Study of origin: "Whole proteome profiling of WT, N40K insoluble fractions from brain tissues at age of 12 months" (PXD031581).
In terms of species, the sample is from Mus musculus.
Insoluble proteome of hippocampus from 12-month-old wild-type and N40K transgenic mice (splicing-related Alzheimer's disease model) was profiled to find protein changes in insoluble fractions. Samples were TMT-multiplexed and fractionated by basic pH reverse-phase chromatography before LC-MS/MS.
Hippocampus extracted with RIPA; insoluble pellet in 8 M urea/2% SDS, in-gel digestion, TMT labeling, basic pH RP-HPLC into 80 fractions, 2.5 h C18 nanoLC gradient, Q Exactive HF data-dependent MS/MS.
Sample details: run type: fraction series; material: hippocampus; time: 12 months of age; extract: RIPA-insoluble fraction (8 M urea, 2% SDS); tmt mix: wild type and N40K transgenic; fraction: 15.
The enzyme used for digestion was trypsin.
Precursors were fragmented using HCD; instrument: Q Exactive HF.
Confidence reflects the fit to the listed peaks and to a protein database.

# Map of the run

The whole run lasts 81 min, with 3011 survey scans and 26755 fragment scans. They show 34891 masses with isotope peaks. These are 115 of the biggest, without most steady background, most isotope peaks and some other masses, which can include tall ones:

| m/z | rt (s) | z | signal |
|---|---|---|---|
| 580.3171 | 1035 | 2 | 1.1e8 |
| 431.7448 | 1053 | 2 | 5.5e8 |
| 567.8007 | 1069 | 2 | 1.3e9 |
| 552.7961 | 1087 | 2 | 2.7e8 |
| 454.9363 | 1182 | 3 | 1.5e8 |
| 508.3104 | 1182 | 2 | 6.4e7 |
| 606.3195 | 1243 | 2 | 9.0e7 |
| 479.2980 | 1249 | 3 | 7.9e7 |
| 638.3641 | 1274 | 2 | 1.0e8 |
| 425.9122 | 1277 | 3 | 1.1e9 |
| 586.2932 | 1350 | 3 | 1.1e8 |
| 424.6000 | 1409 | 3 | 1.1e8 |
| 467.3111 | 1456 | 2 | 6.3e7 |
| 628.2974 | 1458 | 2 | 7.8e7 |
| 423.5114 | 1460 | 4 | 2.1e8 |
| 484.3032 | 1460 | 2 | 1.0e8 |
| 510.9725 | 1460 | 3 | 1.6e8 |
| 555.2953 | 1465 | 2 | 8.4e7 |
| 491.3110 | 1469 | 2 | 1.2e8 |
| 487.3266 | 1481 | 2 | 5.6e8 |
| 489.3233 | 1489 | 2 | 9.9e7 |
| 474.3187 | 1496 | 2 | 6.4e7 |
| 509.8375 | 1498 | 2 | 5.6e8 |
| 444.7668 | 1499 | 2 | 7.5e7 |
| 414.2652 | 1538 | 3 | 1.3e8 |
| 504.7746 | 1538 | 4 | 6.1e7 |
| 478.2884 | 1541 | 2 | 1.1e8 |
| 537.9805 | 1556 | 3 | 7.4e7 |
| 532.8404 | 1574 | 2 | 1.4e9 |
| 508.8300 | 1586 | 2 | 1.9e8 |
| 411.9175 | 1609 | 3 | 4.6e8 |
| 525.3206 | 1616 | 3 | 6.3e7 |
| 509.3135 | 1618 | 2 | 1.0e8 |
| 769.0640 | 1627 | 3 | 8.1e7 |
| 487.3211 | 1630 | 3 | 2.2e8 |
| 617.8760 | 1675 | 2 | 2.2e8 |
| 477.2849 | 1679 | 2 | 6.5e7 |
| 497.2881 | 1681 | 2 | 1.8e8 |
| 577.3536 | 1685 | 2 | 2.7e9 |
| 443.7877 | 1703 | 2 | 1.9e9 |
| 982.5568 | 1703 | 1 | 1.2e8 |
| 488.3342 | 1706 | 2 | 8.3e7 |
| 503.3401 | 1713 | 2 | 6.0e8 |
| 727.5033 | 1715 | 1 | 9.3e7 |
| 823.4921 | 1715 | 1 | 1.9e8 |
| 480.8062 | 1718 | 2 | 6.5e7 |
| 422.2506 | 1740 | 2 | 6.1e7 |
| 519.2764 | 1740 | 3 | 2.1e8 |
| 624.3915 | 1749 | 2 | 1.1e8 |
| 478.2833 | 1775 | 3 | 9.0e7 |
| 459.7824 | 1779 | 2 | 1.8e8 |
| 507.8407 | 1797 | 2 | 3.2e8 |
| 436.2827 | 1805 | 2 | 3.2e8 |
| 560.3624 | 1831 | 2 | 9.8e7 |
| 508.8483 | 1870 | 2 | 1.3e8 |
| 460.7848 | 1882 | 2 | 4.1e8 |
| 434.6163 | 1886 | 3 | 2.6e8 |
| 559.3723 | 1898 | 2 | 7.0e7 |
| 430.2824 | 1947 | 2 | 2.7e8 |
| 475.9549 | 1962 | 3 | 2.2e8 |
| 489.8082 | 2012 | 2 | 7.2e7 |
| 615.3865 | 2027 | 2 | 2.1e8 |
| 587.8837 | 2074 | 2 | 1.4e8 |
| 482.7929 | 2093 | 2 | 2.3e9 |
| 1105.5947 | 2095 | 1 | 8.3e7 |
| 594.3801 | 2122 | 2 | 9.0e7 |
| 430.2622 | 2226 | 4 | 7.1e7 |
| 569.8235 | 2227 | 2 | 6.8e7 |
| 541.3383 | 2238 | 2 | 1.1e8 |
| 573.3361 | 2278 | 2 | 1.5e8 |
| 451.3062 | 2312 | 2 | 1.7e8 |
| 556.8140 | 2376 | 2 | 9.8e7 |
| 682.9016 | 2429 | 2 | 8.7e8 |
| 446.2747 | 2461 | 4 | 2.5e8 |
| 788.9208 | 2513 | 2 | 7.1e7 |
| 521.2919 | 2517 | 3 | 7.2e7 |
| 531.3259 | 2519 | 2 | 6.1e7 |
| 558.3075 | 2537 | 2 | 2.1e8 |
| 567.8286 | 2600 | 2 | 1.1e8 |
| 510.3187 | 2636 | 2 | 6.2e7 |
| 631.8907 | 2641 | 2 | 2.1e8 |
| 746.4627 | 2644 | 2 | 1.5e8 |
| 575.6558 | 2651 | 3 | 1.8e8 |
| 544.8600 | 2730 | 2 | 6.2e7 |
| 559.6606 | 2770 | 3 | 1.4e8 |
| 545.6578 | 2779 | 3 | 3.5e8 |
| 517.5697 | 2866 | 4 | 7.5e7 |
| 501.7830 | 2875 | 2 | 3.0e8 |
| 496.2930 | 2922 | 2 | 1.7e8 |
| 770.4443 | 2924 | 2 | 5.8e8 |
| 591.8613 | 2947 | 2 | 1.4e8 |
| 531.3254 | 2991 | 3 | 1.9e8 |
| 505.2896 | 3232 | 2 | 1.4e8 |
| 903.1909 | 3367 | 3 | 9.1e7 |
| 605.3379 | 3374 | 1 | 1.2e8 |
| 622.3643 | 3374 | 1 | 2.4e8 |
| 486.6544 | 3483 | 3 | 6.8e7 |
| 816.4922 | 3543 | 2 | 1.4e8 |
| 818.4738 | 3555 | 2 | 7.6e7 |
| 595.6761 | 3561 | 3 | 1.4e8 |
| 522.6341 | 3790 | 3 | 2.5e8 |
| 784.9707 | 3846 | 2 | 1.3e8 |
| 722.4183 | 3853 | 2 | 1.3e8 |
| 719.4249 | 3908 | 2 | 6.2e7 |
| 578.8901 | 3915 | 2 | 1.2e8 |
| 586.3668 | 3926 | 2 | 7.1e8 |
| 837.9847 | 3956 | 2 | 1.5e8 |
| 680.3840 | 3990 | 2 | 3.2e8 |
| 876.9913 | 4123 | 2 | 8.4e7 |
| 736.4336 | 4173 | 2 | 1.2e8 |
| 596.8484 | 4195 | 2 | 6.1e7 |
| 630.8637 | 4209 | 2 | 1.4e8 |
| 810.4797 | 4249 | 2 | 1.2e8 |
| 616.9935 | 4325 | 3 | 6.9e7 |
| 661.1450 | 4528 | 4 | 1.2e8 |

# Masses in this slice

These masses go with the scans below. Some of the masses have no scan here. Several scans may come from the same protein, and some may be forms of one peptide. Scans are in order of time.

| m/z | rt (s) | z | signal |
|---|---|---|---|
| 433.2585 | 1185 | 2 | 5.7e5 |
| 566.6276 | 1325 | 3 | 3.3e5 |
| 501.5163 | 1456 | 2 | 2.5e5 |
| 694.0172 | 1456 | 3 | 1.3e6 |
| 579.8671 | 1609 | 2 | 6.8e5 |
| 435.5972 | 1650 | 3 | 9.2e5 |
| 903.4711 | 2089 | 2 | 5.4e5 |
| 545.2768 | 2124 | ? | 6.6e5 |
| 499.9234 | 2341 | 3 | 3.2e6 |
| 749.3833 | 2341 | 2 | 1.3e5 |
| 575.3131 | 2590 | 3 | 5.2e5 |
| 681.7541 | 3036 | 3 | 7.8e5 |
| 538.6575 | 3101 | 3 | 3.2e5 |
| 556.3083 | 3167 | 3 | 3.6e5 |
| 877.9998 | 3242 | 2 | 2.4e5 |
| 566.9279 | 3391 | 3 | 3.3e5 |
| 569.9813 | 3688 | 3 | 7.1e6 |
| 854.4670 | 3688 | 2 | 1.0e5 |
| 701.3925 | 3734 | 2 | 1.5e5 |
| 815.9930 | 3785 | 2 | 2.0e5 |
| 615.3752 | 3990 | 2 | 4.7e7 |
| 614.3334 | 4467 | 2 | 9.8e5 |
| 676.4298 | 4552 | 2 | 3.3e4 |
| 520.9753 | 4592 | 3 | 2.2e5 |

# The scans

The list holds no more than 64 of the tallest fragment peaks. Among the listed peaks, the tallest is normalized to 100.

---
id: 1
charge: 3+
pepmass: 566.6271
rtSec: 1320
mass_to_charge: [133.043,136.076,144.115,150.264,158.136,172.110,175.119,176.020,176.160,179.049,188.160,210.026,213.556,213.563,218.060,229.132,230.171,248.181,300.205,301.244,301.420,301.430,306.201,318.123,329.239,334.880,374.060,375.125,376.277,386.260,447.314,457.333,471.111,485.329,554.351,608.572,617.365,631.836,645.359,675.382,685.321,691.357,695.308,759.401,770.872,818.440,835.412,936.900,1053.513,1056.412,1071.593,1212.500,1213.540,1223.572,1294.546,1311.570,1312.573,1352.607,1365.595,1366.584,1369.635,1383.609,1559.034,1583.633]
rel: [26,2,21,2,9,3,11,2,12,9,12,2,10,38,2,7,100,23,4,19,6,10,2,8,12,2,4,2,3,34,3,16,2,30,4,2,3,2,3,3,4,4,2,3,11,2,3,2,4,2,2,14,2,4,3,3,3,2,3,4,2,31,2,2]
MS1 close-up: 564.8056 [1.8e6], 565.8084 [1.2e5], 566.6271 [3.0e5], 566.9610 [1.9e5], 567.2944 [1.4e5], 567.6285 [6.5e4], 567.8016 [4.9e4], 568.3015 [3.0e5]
Interpreted peaks:
133.043  immonium C(cam)
179.049  y1
230.171  tag ion
301.244  a1
318.123  y2-NH3
329.239  b1
386.260  b2
457.333  a3
485.329  b3
617.365  a4
645.359  b4
675.382  y3-NH3
685.321  y10++
759.401  b6
835.412  y4-NH3
1053.513  y7
1213.540  y8
1352.607  y10-NH3
1369.635  y10
Peptide: (+229.16)-VGVC(+57.02)GGSC(+57.02)K(+229.16)RC(+57.02), probability 0.99

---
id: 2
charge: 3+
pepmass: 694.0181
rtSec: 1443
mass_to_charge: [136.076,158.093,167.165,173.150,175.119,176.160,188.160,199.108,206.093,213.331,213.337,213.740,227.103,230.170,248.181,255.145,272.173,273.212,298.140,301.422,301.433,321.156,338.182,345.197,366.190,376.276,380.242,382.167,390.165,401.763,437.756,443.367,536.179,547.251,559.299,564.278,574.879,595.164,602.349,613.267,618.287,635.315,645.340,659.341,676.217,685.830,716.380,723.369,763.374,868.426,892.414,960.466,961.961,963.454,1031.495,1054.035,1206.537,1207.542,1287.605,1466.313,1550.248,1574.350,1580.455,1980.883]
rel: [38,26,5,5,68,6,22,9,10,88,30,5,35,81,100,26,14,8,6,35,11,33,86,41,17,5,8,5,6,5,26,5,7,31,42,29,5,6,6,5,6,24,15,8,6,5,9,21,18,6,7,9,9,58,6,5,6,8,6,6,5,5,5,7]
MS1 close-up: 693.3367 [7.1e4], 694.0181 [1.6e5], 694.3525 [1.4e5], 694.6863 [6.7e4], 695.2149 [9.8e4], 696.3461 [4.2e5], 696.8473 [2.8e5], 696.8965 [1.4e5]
Interpreted peaks:
136.076  immonium Y
158.093  y1-NH3
175.119  y1
199.108  internal PE-CO
227.103  internal PE
230.170  tag ion
298.140  internal APE
321.156  y2-NH3
338.182  y2
345.197  b1
380.242  b3++
390.165  internal PEY
437.756  b4++
547.251  y4-NH3
559.299  b6++
564.278  y4
618.287  y5-NH3
635.315  y5
659.341  b8++
716.380  internal K(+229.16)DQD
723.369  b9++
763.374  y6
868.426  y13++
892.414  y7
963.454  y8
1206.537  y10
1207.542  y10 13C
Peptide: (+229.16)-N(+0.98)GK(+229.16)DQDAEQAPEYR, probability 0.99
Source protein: Myelin-oligodendrocyte glycoprotein (Mog, Q61885)

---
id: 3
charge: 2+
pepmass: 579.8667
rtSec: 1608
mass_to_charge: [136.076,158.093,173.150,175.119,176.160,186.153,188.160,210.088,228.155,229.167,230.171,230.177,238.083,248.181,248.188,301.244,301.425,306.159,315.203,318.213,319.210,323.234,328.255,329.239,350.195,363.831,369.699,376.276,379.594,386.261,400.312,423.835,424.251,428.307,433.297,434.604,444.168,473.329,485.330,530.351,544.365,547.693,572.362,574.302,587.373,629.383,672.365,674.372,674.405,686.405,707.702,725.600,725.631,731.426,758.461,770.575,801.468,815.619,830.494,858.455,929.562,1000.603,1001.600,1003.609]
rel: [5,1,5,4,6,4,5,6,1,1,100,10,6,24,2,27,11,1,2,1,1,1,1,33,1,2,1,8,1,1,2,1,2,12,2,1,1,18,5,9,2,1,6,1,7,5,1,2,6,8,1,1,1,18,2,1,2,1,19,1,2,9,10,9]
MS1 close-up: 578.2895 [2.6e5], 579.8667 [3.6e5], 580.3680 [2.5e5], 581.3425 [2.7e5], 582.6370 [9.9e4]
Interpreted peaks:
230.171  tag ion
301.244  a1
329.239  b1
376.276  y1
400.312  a2
428.307  b2
473.329  y2
485.330  b3
530.351  y3
544.365  a4
572.362  b4
587.373  y4
629.383  b5
674.405  y5
686.405  b6
731.426  y6
830.494  y7
Peptide: (+229.16)-VVGSGGPK(+229.16), probability 0.99
Source protein: HEAT repeat-containing protein 1 (Heatr1, G3X9B1)

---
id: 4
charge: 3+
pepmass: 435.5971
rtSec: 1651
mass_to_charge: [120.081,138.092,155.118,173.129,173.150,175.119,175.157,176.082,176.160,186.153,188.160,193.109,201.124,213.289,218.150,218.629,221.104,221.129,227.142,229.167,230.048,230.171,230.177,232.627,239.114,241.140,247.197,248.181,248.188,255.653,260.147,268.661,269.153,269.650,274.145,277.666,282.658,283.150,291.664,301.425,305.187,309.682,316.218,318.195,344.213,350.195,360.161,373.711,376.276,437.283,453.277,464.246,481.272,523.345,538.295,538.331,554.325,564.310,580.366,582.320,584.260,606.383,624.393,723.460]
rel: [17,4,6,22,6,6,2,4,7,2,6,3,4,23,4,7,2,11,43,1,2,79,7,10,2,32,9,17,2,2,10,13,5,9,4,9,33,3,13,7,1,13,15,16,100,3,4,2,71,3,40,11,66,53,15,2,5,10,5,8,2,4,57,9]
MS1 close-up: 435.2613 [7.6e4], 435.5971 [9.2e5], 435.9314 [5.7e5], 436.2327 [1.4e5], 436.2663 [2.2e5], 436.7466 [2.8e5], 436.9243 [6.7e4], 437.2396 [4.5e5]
Interpreted peaks:
120.081  immonium F
173.129  internal TV-CO
201.124  internal TV
221.104  internal HT-H2O
230.171  tag ion
232.627  b2-NH3++
239.114  internal HT
241.140  b2++
282.658  b3-H2O++
283.150  b3-NH3++
291.664  b3++
316.218  a1
344.213  b1
376.276  y1
453.277  a2
464.246  b2-NH3
481.272  b2
523.345  y2
554.325  a3
564.310  b3-H2O
582.320  b3
606.383  y3-H2O
624.393  y3
723.460  y4
Peptide: (+229.16)-NHTVTFK(+229.16), probability 0.99
Source protein: A kinase anchor protein 11 (Akap11, E9Q777)

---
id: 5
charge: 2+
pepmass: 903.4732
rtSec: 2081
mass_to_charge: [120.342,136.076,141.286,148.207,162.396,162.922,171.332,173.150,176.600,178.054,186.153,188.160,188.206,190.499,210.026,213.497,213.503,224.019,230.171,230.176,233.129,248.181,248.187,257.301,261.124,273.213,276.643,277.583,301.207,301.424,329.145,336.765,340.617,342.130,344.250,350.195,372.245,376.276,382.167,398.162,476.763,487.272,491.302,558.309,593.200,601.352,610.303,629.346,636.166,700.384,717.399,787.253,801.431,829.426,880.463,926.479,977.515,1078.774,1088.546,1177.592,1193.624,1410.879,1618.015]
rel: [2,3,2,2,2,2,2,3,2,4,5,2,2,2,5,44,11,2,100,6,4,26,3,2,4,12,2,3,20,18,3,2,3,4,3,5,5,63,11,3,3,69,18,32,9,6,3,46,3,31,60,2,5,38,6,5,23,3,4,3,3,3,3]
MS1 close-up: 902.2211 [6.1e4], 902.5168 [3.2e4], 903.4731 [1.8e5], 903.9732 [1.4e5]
Interpreted peaks:
136.076  immonium Y
230.171  tag ion
233.129  internal PY-CO
261.124  internal PY
273.213  a1
301.207  b1
329.145  internal ADAA
342.130  internal PED
344.250  a2
372.245  b2
376.276  y1
487.272  b3
491.302  y2
558.309  b4
601.352  a5
629.346  b5
700.384  b6
717.399  y4
801.431  a7
829.426  b7
880.463  y5
926.479  b8
977.515  y6
1088.546  y7-H2O
1177.592  y8
Peptide: (+229.16)-AADAAAEPYPEDK(+229.16), probability 0.99
Source protein: Calcium uptake protein 1, mitochondrial (Micu1, Q8VCX5)

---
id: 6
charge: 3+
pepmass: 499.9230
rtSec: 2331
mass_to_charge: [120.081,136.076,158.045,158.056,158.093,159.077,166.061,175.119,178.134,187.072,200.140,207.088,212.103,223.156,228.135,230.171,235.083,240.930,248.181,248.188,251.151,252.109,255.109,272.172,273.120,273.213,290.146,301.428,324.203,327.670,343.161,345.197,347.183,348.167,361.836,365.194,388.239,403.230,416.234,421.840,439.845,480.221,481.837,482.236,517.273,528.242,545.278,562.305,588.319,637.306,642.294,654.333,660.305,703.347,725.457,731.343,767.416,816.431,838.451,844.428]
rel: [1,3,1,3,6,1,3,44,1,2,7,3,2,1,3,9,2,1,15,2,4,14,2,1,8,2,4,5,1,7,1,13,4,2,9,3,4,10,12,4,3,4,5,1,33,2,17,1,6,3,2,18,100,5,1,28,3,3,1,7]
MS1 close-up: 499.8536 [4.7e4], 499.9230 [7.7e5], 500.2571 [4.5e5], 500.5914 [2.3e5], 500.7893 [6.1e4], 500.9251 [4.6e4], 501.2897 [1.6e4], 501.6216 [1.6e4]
Interpreted peaks:
158.093  y1-NH3
159.077  internal DA-CO
175.119  y1
187.072  internal DA
200.140  internal NL-CO
223.156  internal LH-CO
228.135  internal NL
230.171  tag ion
251.151  internal LH
252.109  internal HN
273.120  y2-NH3
290.146  y2
327.670  y5++
343.161  internal NLD
345.197  b1
365.194  internal LHN
388.239  a2
403.230  y3
416.234  b2
480.221  internal HNLD
482.236  b7-H2O++
517.273  y4
545.278  b3
637.306  y5-NH3
642.294  b4-H2O
654.333  y5
660.305  b4
703.347  a5
731.343  b5
767.416  y6
816.431  a6
838.451  y7
844.428  b6
Peptide: (+229.16)-DAEDALHNLDR, probability 0.99
Source protein: Serine/arginine-rich splicing factor 10 (Srsf10, Q9R0U0)

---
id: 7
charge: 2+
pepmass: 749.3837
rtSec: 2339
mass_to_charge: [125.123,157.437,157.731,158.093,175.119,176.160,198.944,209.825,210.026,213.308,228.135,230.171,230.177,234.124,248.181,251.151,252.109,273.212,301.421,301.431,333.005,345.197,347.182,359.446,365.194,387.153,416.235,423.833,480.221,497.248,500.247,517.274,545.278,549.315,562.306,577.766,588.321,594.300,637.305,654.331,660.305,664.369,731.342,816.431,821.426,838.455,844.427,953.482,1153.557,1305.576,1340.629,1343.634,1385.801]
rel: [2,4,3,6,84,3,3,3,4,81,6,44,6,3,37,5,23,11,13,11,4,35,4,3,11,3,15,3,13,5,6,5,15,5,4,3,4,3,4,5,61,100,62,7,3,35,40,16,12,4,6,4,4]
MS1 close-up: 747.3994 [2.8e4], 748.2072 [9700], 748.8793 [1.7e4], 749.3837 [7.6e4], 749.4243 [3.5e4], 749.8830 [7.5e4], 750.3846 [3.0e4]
The same neutral mass as scan 6, at another charge and at about the same time. Recurring here: that scan's b3, b4, b5, b6, y1, y4, y5 and y7.
Interpreted peaks:
158.093  y1-NH3
175.119  y1
228.135  internal NL
230.171  tag ion
251.151  internal LH
252.109  internal HN
345.197  b1
365.194  internal LHN
387.153  internal AEDA
416.235  b2
480.221  internal HNLD
500.247  y4-NH3
517.274  y4
545.278  b3
637.305  y5-NH3
654.331  y5
660.305  b4
731.342  b5
816.431  a6
821.426  y7-NH3
838.455  y7
844.427  b6
953.482  y8
1153.557  y10
Peptide: (+229.16)-DAEDALHNLDR, probability 0.99
Source protein: Serine/arginine-rich splicing factor 10 (Srsf10, Q9R0U0)

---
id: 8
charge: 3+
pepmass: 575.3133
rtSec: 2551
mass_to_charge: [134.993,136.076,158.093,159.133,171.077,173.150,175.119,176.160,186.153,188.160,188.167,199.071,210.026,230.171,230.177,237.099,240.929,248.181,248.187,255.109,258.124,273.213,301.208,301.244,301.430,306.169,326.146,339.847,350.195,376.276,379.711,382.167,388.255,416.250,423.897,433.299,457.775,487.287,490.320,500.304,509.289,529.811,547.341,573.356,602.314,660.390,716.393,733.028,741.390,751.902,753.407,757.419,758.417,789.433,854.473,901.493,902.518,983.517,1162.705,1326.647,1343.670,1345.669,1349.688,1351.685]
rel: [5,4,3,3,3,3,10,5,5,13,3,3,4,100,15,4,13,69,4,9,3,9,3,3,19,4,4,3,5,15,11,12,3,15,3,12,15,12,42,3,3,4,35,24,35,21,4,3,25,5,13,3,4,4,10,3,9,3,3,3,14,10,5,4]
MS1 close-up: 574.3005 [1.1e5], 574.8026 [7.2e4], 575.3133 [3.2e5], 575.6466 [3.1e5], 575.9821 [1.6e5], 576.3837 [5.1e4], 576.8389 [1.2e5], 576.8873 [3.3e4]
Interpreted peaks:
230.171  tag ion
376.276  y1
379.711  b4++
388.255  a1
416.250  b1
433.299  y2
487.287  b2
490.320  y3
573.356  y4-CH4SO
602.314  b3
660.390  y5-CH4SO
741.390  b4-NH3
758.417  b4
789.433  y6-CH4SO
854.473  b5-NH3
902.518  y7-CH4SO
983.517  b6-NH3
Peptide: (+229.16)-WADRLESM(+15.99)GGK(+229.16), probability 0.99
Source protein: Activity-regulated cytoskeleton-associated protein (Arc, Q9WV31)

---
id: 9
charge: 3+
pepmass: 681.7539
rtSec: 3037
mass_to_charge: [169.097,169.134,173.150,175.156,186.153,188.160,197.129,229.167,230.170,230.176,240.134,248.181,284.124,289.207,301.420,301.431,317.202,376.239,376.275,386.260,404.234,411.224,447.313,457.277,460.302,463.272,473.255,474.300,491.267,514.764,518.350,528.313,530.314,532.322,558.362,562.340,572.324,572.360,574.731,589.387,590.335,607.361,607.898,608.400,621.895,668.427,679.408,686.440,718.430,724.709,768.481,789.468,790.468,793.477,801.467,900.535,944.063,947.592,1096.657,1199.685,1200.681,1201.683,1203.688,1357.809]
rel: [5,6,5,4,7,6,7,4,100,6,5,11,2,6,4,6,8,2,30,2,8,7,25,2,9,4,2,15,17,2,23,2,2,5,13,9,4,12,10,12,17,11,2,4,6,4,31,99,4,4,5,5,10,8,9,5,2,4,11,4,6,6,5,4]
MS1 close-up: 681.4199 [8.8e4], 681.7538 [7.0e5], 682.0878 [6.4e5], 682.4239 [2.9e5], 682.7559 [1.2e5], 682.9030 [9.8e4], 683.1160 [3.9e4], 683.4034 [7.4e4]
Interpreted peaks:
169.097  internal PA
169.134  internal PV-CO
197.129  internal PV
230.170  tag ion
240.134  internal PAA
284.124  internal DPA
289.207  a1
317.202  b1
376.239  a2
376.275  y1
404.234  b2
411.224  internal PVVD
447.313  y2
463.272  a3
473.255  b3-H2O
474.300  b5++
491.267  b3
518.350  y3
562.340  a4
572.324  b4-H2O
572.360  b7++
589.387  y4
590.335  b4
621.895  b8++
679.408  b9++
686.440  y5
768.481  y11-NH3++
801.467  y6
900.535  y7
947.592  b5
1096.657  y9
1357.809  b9
Peptide: (+229.16)-SSSVK(+229.16)PVVDPAAAK(+229.16), probability 0.99
Source protein: Anamorsin (Ciapin1, Q8WTY4)

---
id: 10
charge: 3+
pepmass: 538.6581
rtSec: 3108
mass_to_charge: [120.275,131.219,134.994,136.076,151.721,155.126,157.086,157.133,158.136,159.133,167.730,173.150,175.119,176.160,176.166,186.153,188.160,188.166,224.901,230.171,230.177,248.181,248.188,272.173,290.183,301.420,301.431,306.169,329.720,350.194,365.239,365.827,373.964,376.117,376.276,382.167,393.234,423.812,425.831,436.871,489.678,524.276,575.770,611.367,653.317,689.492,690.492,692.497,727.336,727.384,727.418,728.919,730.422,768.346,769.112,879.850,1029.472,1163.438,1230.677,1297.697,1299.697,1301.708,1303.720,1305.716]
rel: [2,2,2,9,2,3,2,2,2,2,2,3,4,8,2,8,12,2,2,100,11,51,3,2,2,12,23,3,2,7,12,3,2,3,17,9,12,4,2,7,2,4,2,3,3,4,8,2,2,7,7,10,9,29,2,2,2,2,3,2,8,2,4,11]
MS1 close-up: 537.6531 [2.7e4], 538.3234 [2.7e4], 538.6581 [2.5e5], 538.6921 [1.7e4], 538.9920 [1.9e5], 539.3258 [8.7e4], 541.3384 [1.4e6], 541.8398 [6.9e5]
Interpreted peaks:
136.076  immonium Y
230.171  tag ion
365.239  a1
376.276  y1
393.234  b1
423.812  y3++
524.276  b2
611.367  y6++
653.317  b3
768.346  b4
Peptide: (+229.16)-YMEDLK(+229.16)K(+229.16), probability 0.90
Source protein: Glucose 1,6-bisphosphate synthase (Pgm2l1, Q8CAA7)

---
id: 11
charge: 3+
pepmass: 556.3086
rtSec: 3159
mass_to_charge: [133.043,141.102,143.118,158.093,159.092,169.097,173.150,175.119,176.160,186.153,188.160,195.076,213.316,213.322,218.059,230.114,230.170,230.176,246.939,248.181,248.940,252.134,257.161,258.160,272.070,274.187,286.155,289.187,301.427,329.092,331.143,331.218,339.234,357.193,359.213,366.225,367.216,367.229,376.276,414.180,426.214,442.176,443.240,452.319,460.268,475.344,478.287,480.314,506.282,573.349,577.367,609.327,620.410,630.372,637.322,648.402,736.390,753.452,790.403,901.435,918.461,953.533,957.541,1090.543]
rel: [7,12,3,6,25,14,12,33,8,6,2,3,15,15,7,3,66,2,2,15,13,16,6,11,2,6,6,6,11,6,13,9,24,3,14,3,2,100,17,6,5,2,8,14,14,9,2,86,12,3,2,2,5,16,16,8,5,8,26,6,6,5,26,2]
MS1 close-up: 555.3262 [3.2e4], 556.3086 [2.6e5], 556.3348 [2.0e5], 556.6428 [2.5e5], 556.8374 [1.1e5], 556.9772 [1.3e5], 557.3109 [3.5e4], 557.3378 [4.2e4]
Interpreted peaks:
133.043  immonium C(cam)
141.102  internal PA-CO
158.093  y1-NH3
159.092  immonium W
169.097  internal PA
175.119  y1
218.059  internal C(+57.02)G
230.114  internal TQ
230.170  tag ion
257.161  y2-NH3
258.160  internal WV-CO
274.187  y2
286.155  internal WV
289.187  b3++
331.143  internal C(+57.02)GI
339.234  a1
357.193  internal GIW
366.225  b5-H2O++
367.229  b1
443.240  y3-NH3
452.319  a2
460.268  y3
480.314  b2
573.349  y4
577.367  b3
620.410  a4
630.372  y5
648.402  b4
790.403  y6
901.435  y7-NH3
918.461  y7
1090.543  y9
Peptide: (+229.16)-HIPATQC(+57.02)GIWVR, probability 0.99
Source protein: Neuropilin and tolloid-like protein 2 (Neto2, Q8BNJ6)

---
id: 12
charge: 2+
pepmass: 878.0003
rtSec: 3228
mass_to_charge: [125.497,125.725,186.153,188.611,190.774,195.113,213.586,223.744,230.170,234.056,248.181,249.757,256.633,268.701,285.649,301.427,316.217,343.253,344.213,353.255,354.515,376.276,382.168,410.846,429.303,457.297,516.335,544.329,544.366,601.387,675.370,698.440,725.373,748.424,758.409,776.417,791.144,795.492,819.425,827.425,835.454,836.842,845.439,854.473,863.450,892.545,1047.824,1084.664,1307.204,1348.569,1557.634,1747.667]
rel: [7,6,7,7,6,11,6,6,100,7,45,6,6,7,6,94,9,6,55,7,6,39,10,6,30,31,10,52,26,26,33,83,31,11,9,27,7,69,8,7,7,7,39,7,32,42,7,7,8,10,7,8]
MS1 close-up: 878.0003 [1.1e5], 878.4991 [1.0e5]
Interpreted peaks:
195.113  internal PP
230.170  tag ion
316.217  a1
344.213  b1
376.276  y1
429.303  a2
457.297  b2
516.335  a3
544.329  b3
544.366  y3
601.387  y4
675.370  b4
698.440  y5
748.424  a5
758.409  b5-H2O
776.417  b5
795.492  y6
835.454  a6
845.439  b6-H2O
863.450  b6
892.545  y7
Peptide: (+229.16)-NLSMTSPPPGPAK(+229.16), probability 0.99
Source protein: Jouberin (Ahi1, Q8K3E5)

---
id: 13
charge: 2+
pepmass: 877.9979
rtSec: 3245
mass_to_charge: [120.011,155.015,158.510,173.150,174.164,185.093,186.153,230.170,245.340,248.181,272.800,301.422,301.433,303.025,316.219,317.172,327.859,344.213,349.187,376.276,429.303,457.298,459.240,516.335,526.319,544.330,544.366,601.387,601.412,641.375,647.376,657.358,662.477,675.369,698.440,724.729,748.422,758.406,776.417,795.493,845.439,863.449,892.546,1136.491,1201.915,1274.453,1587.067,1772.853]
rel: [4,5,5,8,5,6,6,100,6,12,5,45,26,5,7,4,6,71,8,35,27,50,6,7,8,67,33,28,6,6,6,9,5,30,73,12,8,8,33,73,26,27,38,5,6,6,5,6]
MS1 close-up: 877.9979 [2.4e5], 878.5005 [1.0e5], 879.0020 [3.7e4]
Same precursor as scan 12 and at about the same time. The peaks in common include scan 12's b5, b6, y1, y3, y4, y5, y6 and y7.
Interpreted peaks:
185.093  internal SP
230.170  tag ion
316.219  a1
344.213  b1
349.187  internal PPPG
376.276  y1
429.303  a2
457.298  b2
516.335  a3
526.319  b3-H2O
544.330  b3
544.366  y3
601.387  y4
647.376  a4
657.358  b4-H2O
675.369  b4
698.440  y5
748.422  a5
758.406  b5-H2O
776.417  b5
795.493  y6
845.439  b6-H2O
863.449  b6
892.546  y7
Peptide: (+229.16)-NLSMTSPPPGPAK(+229.16), probability 0.99
Source protein: Jouberin (Ahi1, Q8K3E5)

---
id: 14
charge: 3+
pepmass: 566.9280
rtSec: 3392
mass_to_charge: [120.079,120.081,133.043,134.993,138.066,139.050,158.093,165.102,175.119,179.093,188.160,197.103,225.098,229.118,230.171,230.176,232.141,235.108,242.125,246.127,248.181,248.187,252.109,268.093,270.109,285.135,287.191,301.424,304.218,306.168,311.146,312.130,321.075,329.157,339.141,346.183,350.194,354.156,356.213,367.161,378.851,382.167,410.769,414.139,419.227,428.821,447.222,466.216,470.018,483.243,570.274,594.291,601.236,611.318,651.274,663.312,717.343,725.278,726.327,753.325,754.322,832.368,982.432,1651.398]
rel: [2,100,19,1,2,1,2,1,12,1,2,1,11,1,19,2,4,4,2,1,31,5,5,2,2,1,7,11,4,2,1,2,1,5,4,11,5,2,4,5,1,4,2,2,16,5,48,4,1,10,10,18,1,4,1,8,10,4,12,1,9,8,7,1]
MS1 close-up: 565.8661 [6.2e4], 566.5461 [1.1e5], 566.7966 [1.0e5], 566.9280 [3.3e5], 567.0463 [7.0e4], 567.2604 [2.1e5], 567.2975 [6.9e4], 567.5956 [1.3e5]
Interpreted peaks:
120.081  immonium F
133.043  immonium C(cam)
158.093  y1-NH3
175.119  y1
197.103  internal SH-CO
225.098  internal SH
229.118  internal LD
230.171  tag ion
232.141  y2
235.108  internal FS
242.125  y4++
252.109  internal HN
287.191  b1
329.157  y3-NH3
339.141  internal SHN
346.183  y3
419.227  a2
447.222  b2
466.216  y4-NH3
483.243  y4
570.274  y5
594.291  b3
717.343  y6
726.327  a4
754.322  b4
832.368  y7
982.432  b6
Peptide: (+229.16)-GC(+57.02)FC(+57.02)LDFSHNGR, probability 0.99
Source protein: Jouberin (Ahi1, Q8K3E5)

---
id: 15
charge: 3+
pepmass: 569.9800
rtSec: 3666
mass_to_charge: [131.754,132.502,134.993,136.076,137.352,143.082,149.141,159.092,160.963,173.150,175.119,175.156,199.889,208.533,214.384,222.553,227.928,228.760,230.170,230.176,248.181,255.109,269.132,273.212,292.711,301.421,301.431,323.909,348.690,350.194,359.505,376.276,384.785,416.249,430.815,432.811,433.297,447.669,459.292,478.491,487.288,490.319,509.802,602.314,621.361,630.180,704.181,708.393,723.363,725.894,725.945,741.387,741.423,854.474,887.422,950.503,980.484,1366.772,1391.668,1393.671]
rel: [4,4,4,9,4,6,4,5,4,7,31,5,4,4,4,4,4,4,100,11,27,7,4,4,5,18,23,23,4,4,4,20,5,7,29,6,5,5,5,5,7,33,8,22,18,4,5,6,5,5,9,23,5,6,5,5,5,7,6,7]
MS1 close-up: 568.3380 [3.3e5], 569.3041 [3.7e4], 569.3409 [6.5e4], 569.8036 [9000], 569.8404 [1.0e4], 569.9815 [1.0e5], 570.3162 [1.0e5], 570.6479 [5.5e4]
Relative to scan 8, this peptide measures about 16.00 Da lighter. The peaks in common include that scan's b1, b2, b3, y1, y2 and y3.
Interpreted peaks:
159.092  immonium W
230.170  tag ion
376.276  y1
416.249  b1
433.297  y2
459.292  a2
487.288  b2
490.319  y3
602.314  b3
621.361  y4
708.393  y5
741.387  b4-NH3
854.474  b5-NH3
Peptide: (+229.16)-WADRLESMGGK(+229.16), probability 0.99
Source protein: Activity-regulated cytoskeleton-associated protein (Arc, Q9WV31)

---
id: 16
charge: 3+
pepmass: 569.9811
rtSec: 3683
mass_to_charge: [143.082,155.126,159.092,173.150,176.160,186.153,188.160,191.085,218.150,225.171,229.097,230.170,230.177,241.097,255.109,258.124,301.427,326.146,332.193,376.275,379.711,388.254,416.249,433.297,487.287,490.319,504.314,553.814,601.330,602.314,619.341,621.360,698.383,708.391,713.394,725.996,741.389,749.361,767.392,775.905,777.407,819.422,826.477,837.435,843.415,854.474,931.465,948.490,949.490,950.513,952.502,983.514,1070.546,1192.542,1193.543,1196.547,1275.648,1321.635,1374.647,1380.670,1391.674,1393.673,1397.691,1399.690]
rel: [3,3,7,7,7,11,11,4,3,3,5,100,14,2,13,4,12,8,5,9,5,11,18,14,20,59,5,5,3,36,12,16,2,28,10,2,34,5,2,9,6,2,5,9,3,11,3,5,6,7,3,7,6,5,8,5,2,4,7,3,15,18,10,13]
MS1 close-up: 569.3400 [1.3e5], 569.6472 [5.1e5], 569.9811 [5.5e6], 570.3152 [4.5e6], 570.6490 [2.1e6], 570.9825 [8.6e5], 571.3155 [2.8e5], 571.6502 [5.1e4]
The same precursor as scan 15 and at about the same time. Recurring here: that scan's b1, b2, b3, y1, y2, y3, y4 and y5.
Interpreted peaks:
159.092  immonium W
230.170  tag ion
376.275  y1
379.711  b4++
388.254  a1
416.249  b1
433.297  y2
487.287  b2
490.319  y3
553.814  y8++
602.314  b3
621.360  y4
708.391  y5
741.389  b4-NH3
819.422  y6-H2O
837.435  y6
854.474  b5-NH3
950.513  y7
983.514  b6-NH3
1070.546  b7-NH3
Peptide: (+229.16)-WADRLESMGGK(+229.16), probability 0.99
Source protein: Activity-regulated cytoskeleton-associated protein (Arc, Q9WV31)

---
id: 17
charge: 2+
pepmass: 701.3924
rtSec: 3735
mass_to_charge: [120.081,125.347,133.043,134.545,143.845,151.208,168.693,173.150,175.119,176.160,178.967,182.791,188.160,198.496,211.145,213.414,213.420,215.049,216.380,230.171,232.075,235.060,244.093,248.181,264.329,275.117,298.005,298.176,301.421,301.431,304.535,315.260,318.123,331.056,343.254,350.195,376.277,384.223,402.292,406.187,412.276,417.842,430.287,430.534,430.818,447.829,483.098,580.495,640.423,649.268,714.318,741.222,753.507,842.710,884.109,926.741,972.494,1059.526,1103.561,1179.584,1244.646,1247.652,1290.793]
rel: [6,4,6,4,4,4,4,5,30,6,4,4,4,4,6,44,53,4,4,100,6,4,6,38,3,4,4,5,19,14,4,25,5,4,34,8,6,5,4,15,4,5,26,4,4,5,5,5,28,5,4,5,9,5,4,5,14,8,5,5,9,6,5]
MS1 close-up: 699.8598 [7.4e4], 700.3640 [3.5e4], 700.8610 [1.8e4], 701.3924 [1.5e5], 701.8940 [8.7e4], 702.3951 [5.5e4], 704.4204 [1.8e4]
Interpreted peaks:
133.043  immonium C(cam)
175.119  y1
230.171  tag ion
298.176  internal SPL
315.260  a1
318.123  y2-NH3
343.254  b1
402.292  a2
406.187  y3
412.276  b2-H2O
430.287  b2
640.423  b4
649.268  y5
753.507  b5
972.494  y8
1059.526  y9
Peptide: (+229.16)-LSPLINEAC(+57.02)R, probability 0.99
Source protein: A kinase anchor protein 11 (Akap11, E9Q777)

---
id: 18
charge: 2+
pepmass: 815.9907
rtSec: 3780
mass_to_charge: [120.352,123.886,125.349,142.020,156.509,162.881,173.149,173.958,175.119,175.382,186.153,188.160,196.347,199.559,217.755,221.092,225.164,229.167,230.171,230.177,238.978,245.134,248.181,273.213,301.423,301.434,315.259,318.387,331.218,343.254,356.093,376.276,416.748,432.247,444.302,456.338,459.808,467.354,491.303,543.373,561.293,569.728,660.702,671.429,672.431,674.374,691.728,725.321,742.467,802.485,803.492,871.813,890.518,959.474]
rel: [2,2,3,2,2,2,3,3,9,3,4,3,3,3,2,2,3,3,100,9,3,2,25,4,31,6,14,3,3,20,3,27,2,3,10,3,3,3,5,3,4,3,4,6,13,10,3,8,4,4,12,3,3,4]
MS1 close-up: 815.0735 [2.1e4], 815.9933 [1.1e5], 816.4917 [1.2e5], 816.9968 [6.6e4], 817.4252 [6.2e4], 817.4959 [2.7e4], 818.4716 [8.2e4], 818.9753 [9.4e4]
Interpreted peaks:
230.171  tag ion
315.259  a1
343.254  b1
376.276  y1
444.302  b2
491.303  y2
543.373  b3
671.429  b4
742.467  b5
802.485  y5
Peptide: (+229.16)-ITVQASPTLDK(+229.16), probability 0.90
Source protein: Mitogen-activated protein kinase kinase kinase 10 (Map3k10, Q66L42) (or a close relative)

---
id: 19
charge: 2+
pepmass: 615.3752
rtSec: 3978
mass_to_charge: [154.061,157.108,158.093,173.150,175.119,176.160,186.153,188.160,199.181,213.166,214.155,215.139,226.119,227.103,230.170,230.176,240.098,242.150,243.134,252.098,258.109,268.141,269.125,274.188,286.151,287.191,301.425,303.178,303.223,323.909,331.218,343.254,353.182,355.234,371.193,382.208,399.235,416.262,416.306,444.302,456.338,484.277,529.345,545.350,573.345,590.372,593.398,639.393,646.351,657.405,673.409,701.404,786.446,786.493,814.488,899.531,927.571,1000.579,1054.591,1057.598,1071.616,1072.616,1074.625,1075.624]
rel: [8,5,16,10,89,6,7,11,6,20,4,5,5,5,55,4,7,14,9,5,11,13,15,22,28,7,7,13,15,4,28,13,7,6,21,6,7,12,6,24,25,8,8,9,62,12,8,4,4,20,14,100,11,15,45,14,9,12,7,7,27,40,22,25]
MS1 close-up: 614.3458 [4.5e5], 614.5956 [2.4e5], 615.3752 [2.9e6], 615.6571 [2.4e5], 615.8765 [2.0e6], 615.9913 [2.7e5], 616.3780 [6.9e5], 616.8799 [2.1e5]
Interpreted peaks:
157.108  y1-H2O
158.093  y1-NH3
175.119  y1
214.155  internal QL-CO
215.139  internal LE-CO
230.170  tag ion
240.098  internal EQ-H2O
242.150  internal QL
243.134  internal LE
258.109  internal EQ
286.151  y2-NH3
303.178  y2
303.223  a1
331.218  b1
353.182  internal LEQ-H2O
355.234  internal QLI
371.193  internal LEQ
399.235  y3-NH3
416.262  y3
416.306  a2
444.302  b2
484.277  internal LEQL
529.345  y4
545.350  a3
573.345  b3
657.405  y5
673.409  a4
701.404  b4
786.446  y6
786.493  a5
814.488  b5
899.531  y7
927.571  b6
Peptide: (+229.16)-TLEQLIQR, probability 0.99
Source protein: Activity-regulated cytoskeleton-associated protein (Arc, Q9WV31)

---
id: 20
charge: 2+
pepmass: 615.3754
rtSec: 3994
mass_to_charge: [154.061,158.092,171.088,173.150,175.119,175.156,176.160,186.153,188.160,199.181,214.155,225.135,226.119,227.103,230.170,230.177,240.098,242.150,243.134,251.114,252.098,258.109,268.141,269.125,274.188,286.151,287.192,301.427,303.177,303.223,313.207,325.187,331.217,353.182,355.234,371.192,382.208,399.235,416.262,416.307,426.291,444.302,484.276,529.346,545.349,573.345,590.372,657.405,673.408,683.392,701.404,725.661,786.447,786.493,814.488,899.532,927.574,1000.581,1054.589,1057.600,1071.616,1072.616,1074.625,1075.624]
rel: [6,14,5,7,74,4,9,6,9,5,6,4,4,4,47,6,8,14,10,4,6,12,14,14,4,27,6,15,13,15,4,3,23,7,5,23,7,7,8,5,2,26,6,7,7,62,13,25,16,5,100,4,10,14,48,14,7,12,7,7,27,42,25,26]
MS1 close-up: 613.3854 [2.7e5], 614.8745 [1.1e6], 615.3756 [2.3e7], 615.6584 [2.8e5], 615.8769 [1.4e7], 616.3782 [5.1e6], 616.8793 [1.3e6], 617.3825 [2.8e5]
Same precursor as scan 19 and at about the same time. Recurring here: that scan's b6, y1, y2, y3, y4, y5, y6 and y7.
Interpreted peaks:
158.092  y1-NH3
175.119  y1
214.155  internal QL-CO
230.170  tag ion
240.098  internal EQ-H2O
242.150  internal QL
243.134  internal LE
258.109  internal EQ
286.151  y2-NH3
303.177  y2
303.223  a1
331.217  b1
353.182  internal LEQ-H2O
355.234  internal QLI
371.192  internal LEQ
399.235  y3-NH3
416.262  y3
416.307  a2
426.291  b2-H2O
444.302  b2
484.276  internal LEQL
529.346  y4
545.349  a3
573.345  b3
657.405  y5
673.408  a4
683.392  b4-H2O
701.404  b4
786.447  y6
786.493  a5
814.488  b5
899.532  y7
927.574  b6
Peptide: (+229.16)-TLEQLIQR, probability 0.99
Source protein: Activity-regulated cytoskeleton-associated protein (Arc, Q9WV31)

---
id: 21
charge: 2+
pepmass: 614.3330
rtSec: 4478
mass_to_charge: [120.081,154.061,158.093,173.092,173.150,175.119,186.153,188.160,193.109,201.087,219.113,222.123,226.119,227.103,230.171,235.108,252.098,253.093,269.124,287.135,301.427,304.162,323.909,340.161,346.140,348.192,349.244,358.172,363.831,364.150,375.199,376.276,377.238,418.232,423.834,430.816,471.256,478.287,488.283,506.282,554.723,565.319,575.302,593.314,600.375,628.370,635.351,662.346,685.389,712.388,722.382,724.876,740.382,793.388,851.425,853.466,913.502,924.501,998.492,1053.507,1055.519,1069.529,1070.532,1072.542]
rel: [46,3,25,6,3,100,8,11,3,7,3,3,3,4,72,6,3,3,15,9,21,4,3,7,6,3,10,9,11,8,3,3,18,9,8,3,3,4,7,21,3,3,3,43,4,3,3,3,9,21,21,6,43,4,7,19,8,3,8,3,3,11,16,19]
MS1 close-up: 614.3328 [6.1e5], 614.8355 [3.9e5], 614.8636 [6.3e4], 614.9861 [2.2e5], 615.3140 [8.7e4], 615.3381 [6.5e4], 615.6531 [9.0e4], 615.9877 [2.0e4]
Interpreted peaks:
120.081  immonium F
158.093  y1-NH3
173.092  internal AE-CO
175.119  y1
201.087  internal AE
230.171  tag ion
235.108  internal SF
287.135  y2-NH3
304.162  y2
346.140  internal ESF-H2O
348.192  internal SFL
349.244  a1
358.172  y3-NH3
364.150  internal ESF
375.199  y3
377.238  b1
471.256  y4-NH3
478.287  a2
488.283  y4
506.282  b2
565.319  a3
575.302  b3-H2O
593.314  b3
635.351  y5
712.388  a4
722.382  y6
740.382  b4
851.425  y7
853.466  b5
924.501  b6
Peptide: (+229.16)-FESFLAER, probability 0.99
Source protein: Putative helicase MOV-10 (Mov10, P23249)

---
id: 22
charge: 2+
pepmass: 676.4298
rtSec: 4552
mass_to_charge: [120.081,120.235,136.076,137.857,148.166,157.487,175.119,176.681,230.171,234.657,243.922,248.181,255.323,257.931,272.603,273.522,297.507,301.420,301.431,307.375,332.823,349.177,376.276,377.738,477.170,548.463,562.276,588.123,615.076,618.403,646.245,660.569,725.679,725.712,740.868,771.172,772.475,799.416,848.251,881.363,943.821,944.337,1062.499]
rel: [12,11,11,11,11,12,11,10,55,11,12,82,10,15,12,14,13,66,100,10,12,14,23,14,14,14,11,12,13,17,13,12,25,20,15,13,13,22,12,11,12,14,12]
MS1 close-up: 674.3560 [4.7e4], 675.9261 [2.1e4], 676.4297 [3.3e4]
Interpreted peaks: no assignments
Peptide: no reliable match

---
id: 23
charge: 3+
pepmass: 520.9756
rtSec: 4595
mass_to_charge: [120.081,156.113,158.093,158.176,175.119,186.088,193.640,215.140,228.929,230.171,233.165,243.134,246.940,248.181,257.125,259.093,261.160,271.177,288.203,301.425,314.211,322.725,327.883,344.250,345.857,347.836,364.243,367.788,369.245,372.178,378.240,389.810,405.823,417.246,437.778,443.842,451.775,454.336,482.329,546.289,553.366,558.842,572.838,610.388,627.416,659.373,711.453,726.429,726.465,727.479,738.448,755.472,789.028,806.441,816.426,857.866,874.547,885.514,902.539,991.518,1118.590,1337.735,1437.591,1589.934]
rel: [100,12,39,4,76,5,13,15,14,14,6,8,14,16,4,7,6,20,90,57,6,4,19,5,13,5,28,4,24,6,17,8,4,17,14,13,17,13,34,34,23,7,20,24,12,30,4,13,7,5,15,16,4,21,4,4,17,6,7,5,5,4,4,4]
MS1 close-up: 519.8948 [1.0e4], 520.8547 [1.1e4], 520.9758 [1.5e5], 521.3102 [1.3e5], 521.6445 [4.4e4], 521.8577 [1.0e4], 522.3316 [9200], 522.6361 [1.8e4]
Interpreted peaks:
120.081  immonium F
158.093  y1-NH3
175.119  y1
186.088  internal GQ
193.640  b1++
215.140  internal LE-CO
230.171  tag ion
233.165  internal FL-CO
243.134  internal LE
257.125  internal AGQ
259.093  internal EE
261.160  internal FL
271.177  y2-NH3
288.203  y2
314.211  b4++
372.178  internal LEE
378.240  b5++
417.246  y3
451.775  b6++
482.329  b2-NH3
546.289  y4
553.366  b3-NH3
572.838  b8++
610.388  b4-NH3
627.416  b4
659.373  y5
727.479  a5
738.448  b5-NH3
755.472  b5
806.441  y6
874.547  a6
885.514  b6-NH3
902.539  b6
991.518  y8
Peptide: (+229.16)-RLAGQFLEELR, probability 0.99
Source protein: Myelin-oligodendrocyte glycoprotein (Mog, Q61885)

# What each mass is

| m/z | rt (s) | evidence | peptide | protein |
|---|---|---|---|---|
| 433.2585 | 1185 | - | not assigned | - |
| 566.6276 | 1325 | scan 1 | (+229.16)-VGVC(+57.02)GGSC(+57.02)K(+229.16)RC(+57.02) | - |
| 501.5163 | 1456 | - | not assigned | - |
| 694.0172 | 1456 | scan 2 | (+229.16)-N(+0.98)GK(+229.16)DQDAEQAPEYR | Mog |
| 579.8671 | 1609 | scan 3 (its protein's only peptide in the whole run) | (+229.16)-VVGSGGPK(+229.16) | Heatr1 (rests on one peptide) |
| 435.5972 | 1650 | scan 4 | (+229.16)-NHTVTFK(+229.16) | Akap11 |
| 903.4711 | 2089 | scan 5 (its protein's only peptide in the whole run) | (+229.16)-AADAAAEPYPEDK(+229.16) | Micu1 (rests on one peptide) |
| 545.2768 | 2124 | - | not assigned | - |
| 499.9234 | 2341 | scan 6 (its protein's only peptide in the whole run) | (+229.16)-DAEDALHNLDR | Srsf10 (rests on one peptide) |
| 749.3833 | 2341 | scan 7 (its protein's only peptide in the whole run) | (+229.16)-DAEDALHNLDR | Srsf10 (rests on one peptide) |
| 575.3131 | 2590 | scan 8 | (+229.16)-WADRLESM(+15.99)GGK(+229.16) | Arc |
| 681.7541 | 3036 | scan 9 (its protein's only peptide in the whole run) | (+229.16)-SSSVK(+229.16)PVVDPAAAK(+229.16) | Ciapin1 (rests on one peptide) |
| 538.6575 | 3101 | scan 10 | (+229.16)-YMEDLK(+229.16)K(+229.16) | Pgm2l1 |
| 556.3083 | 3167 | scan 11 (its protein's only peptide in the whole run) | (+229.16)-HIPATQC(+57.02)GIWVR | Neto2 (rests on one peptide) |
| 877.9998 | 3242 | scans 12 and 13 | (+229.16)-NLSMTSPPPGPAK(+229.16) | Ahi1 |
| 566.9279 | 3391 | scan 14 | (+229.16)-GC(+57.02)FC(+57.02)LDFSHNGR | Ahi1 |
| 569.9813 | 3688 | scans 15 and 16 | (+229.16)-WADRLESMGGK(+229.16) | Arc |
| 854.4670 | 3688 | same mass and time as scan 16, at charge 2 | (+229.16)-WADRLESMGGK(+229.16) | Arc |
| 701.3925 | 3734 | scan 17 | (+229.16)-LSPLINEAC(+57.02)R | Akap11 |
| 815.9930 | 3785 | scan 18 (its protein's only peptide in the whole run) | (+229.16)-ITVQASPTLDK(+229.16) | Map3k10 (or a close relative) (rests on one peptide) |
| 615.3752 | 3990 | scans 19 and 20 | (+229.16)-TLEQLIQR | Arc |
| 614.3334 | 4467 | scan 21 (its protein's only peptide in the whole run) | (+229.16)-FESFLAER | Mov10 (rests on one peptide) |
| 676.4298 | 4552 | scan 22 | not assigned | - |
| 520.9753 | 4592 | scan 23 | (+229.16)-RLAGQFLEELR | Mog |

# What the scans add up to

- Scans 2 and 23: 2 peptides of Myelin-oligodendrocyte glycoprotein (Mog, Q61885). These scans cover residues 81-94 and 233-243 of its 246 residues.
- Scans 4 and 17: 2 peptides of A kinase anchor protein 11 (Akap11, E9Q777). These scans cover residues 519-525 and 1562-1571 of its 1894 residues.
- Scans 8, 15, 16, 19 and 20: 2 peptides of Activity-regulated cytoskeleton-associated protein (Arc, Q9WV31). These scans cover residues 126-136 and 344-351 of its 396 residues.
- Scans 12, 13 and 14: 2 peptides of Jouberin (Ahi1, Q8K3E5). These scans cover residues 461-472 and 851-863 of its 1047 residues.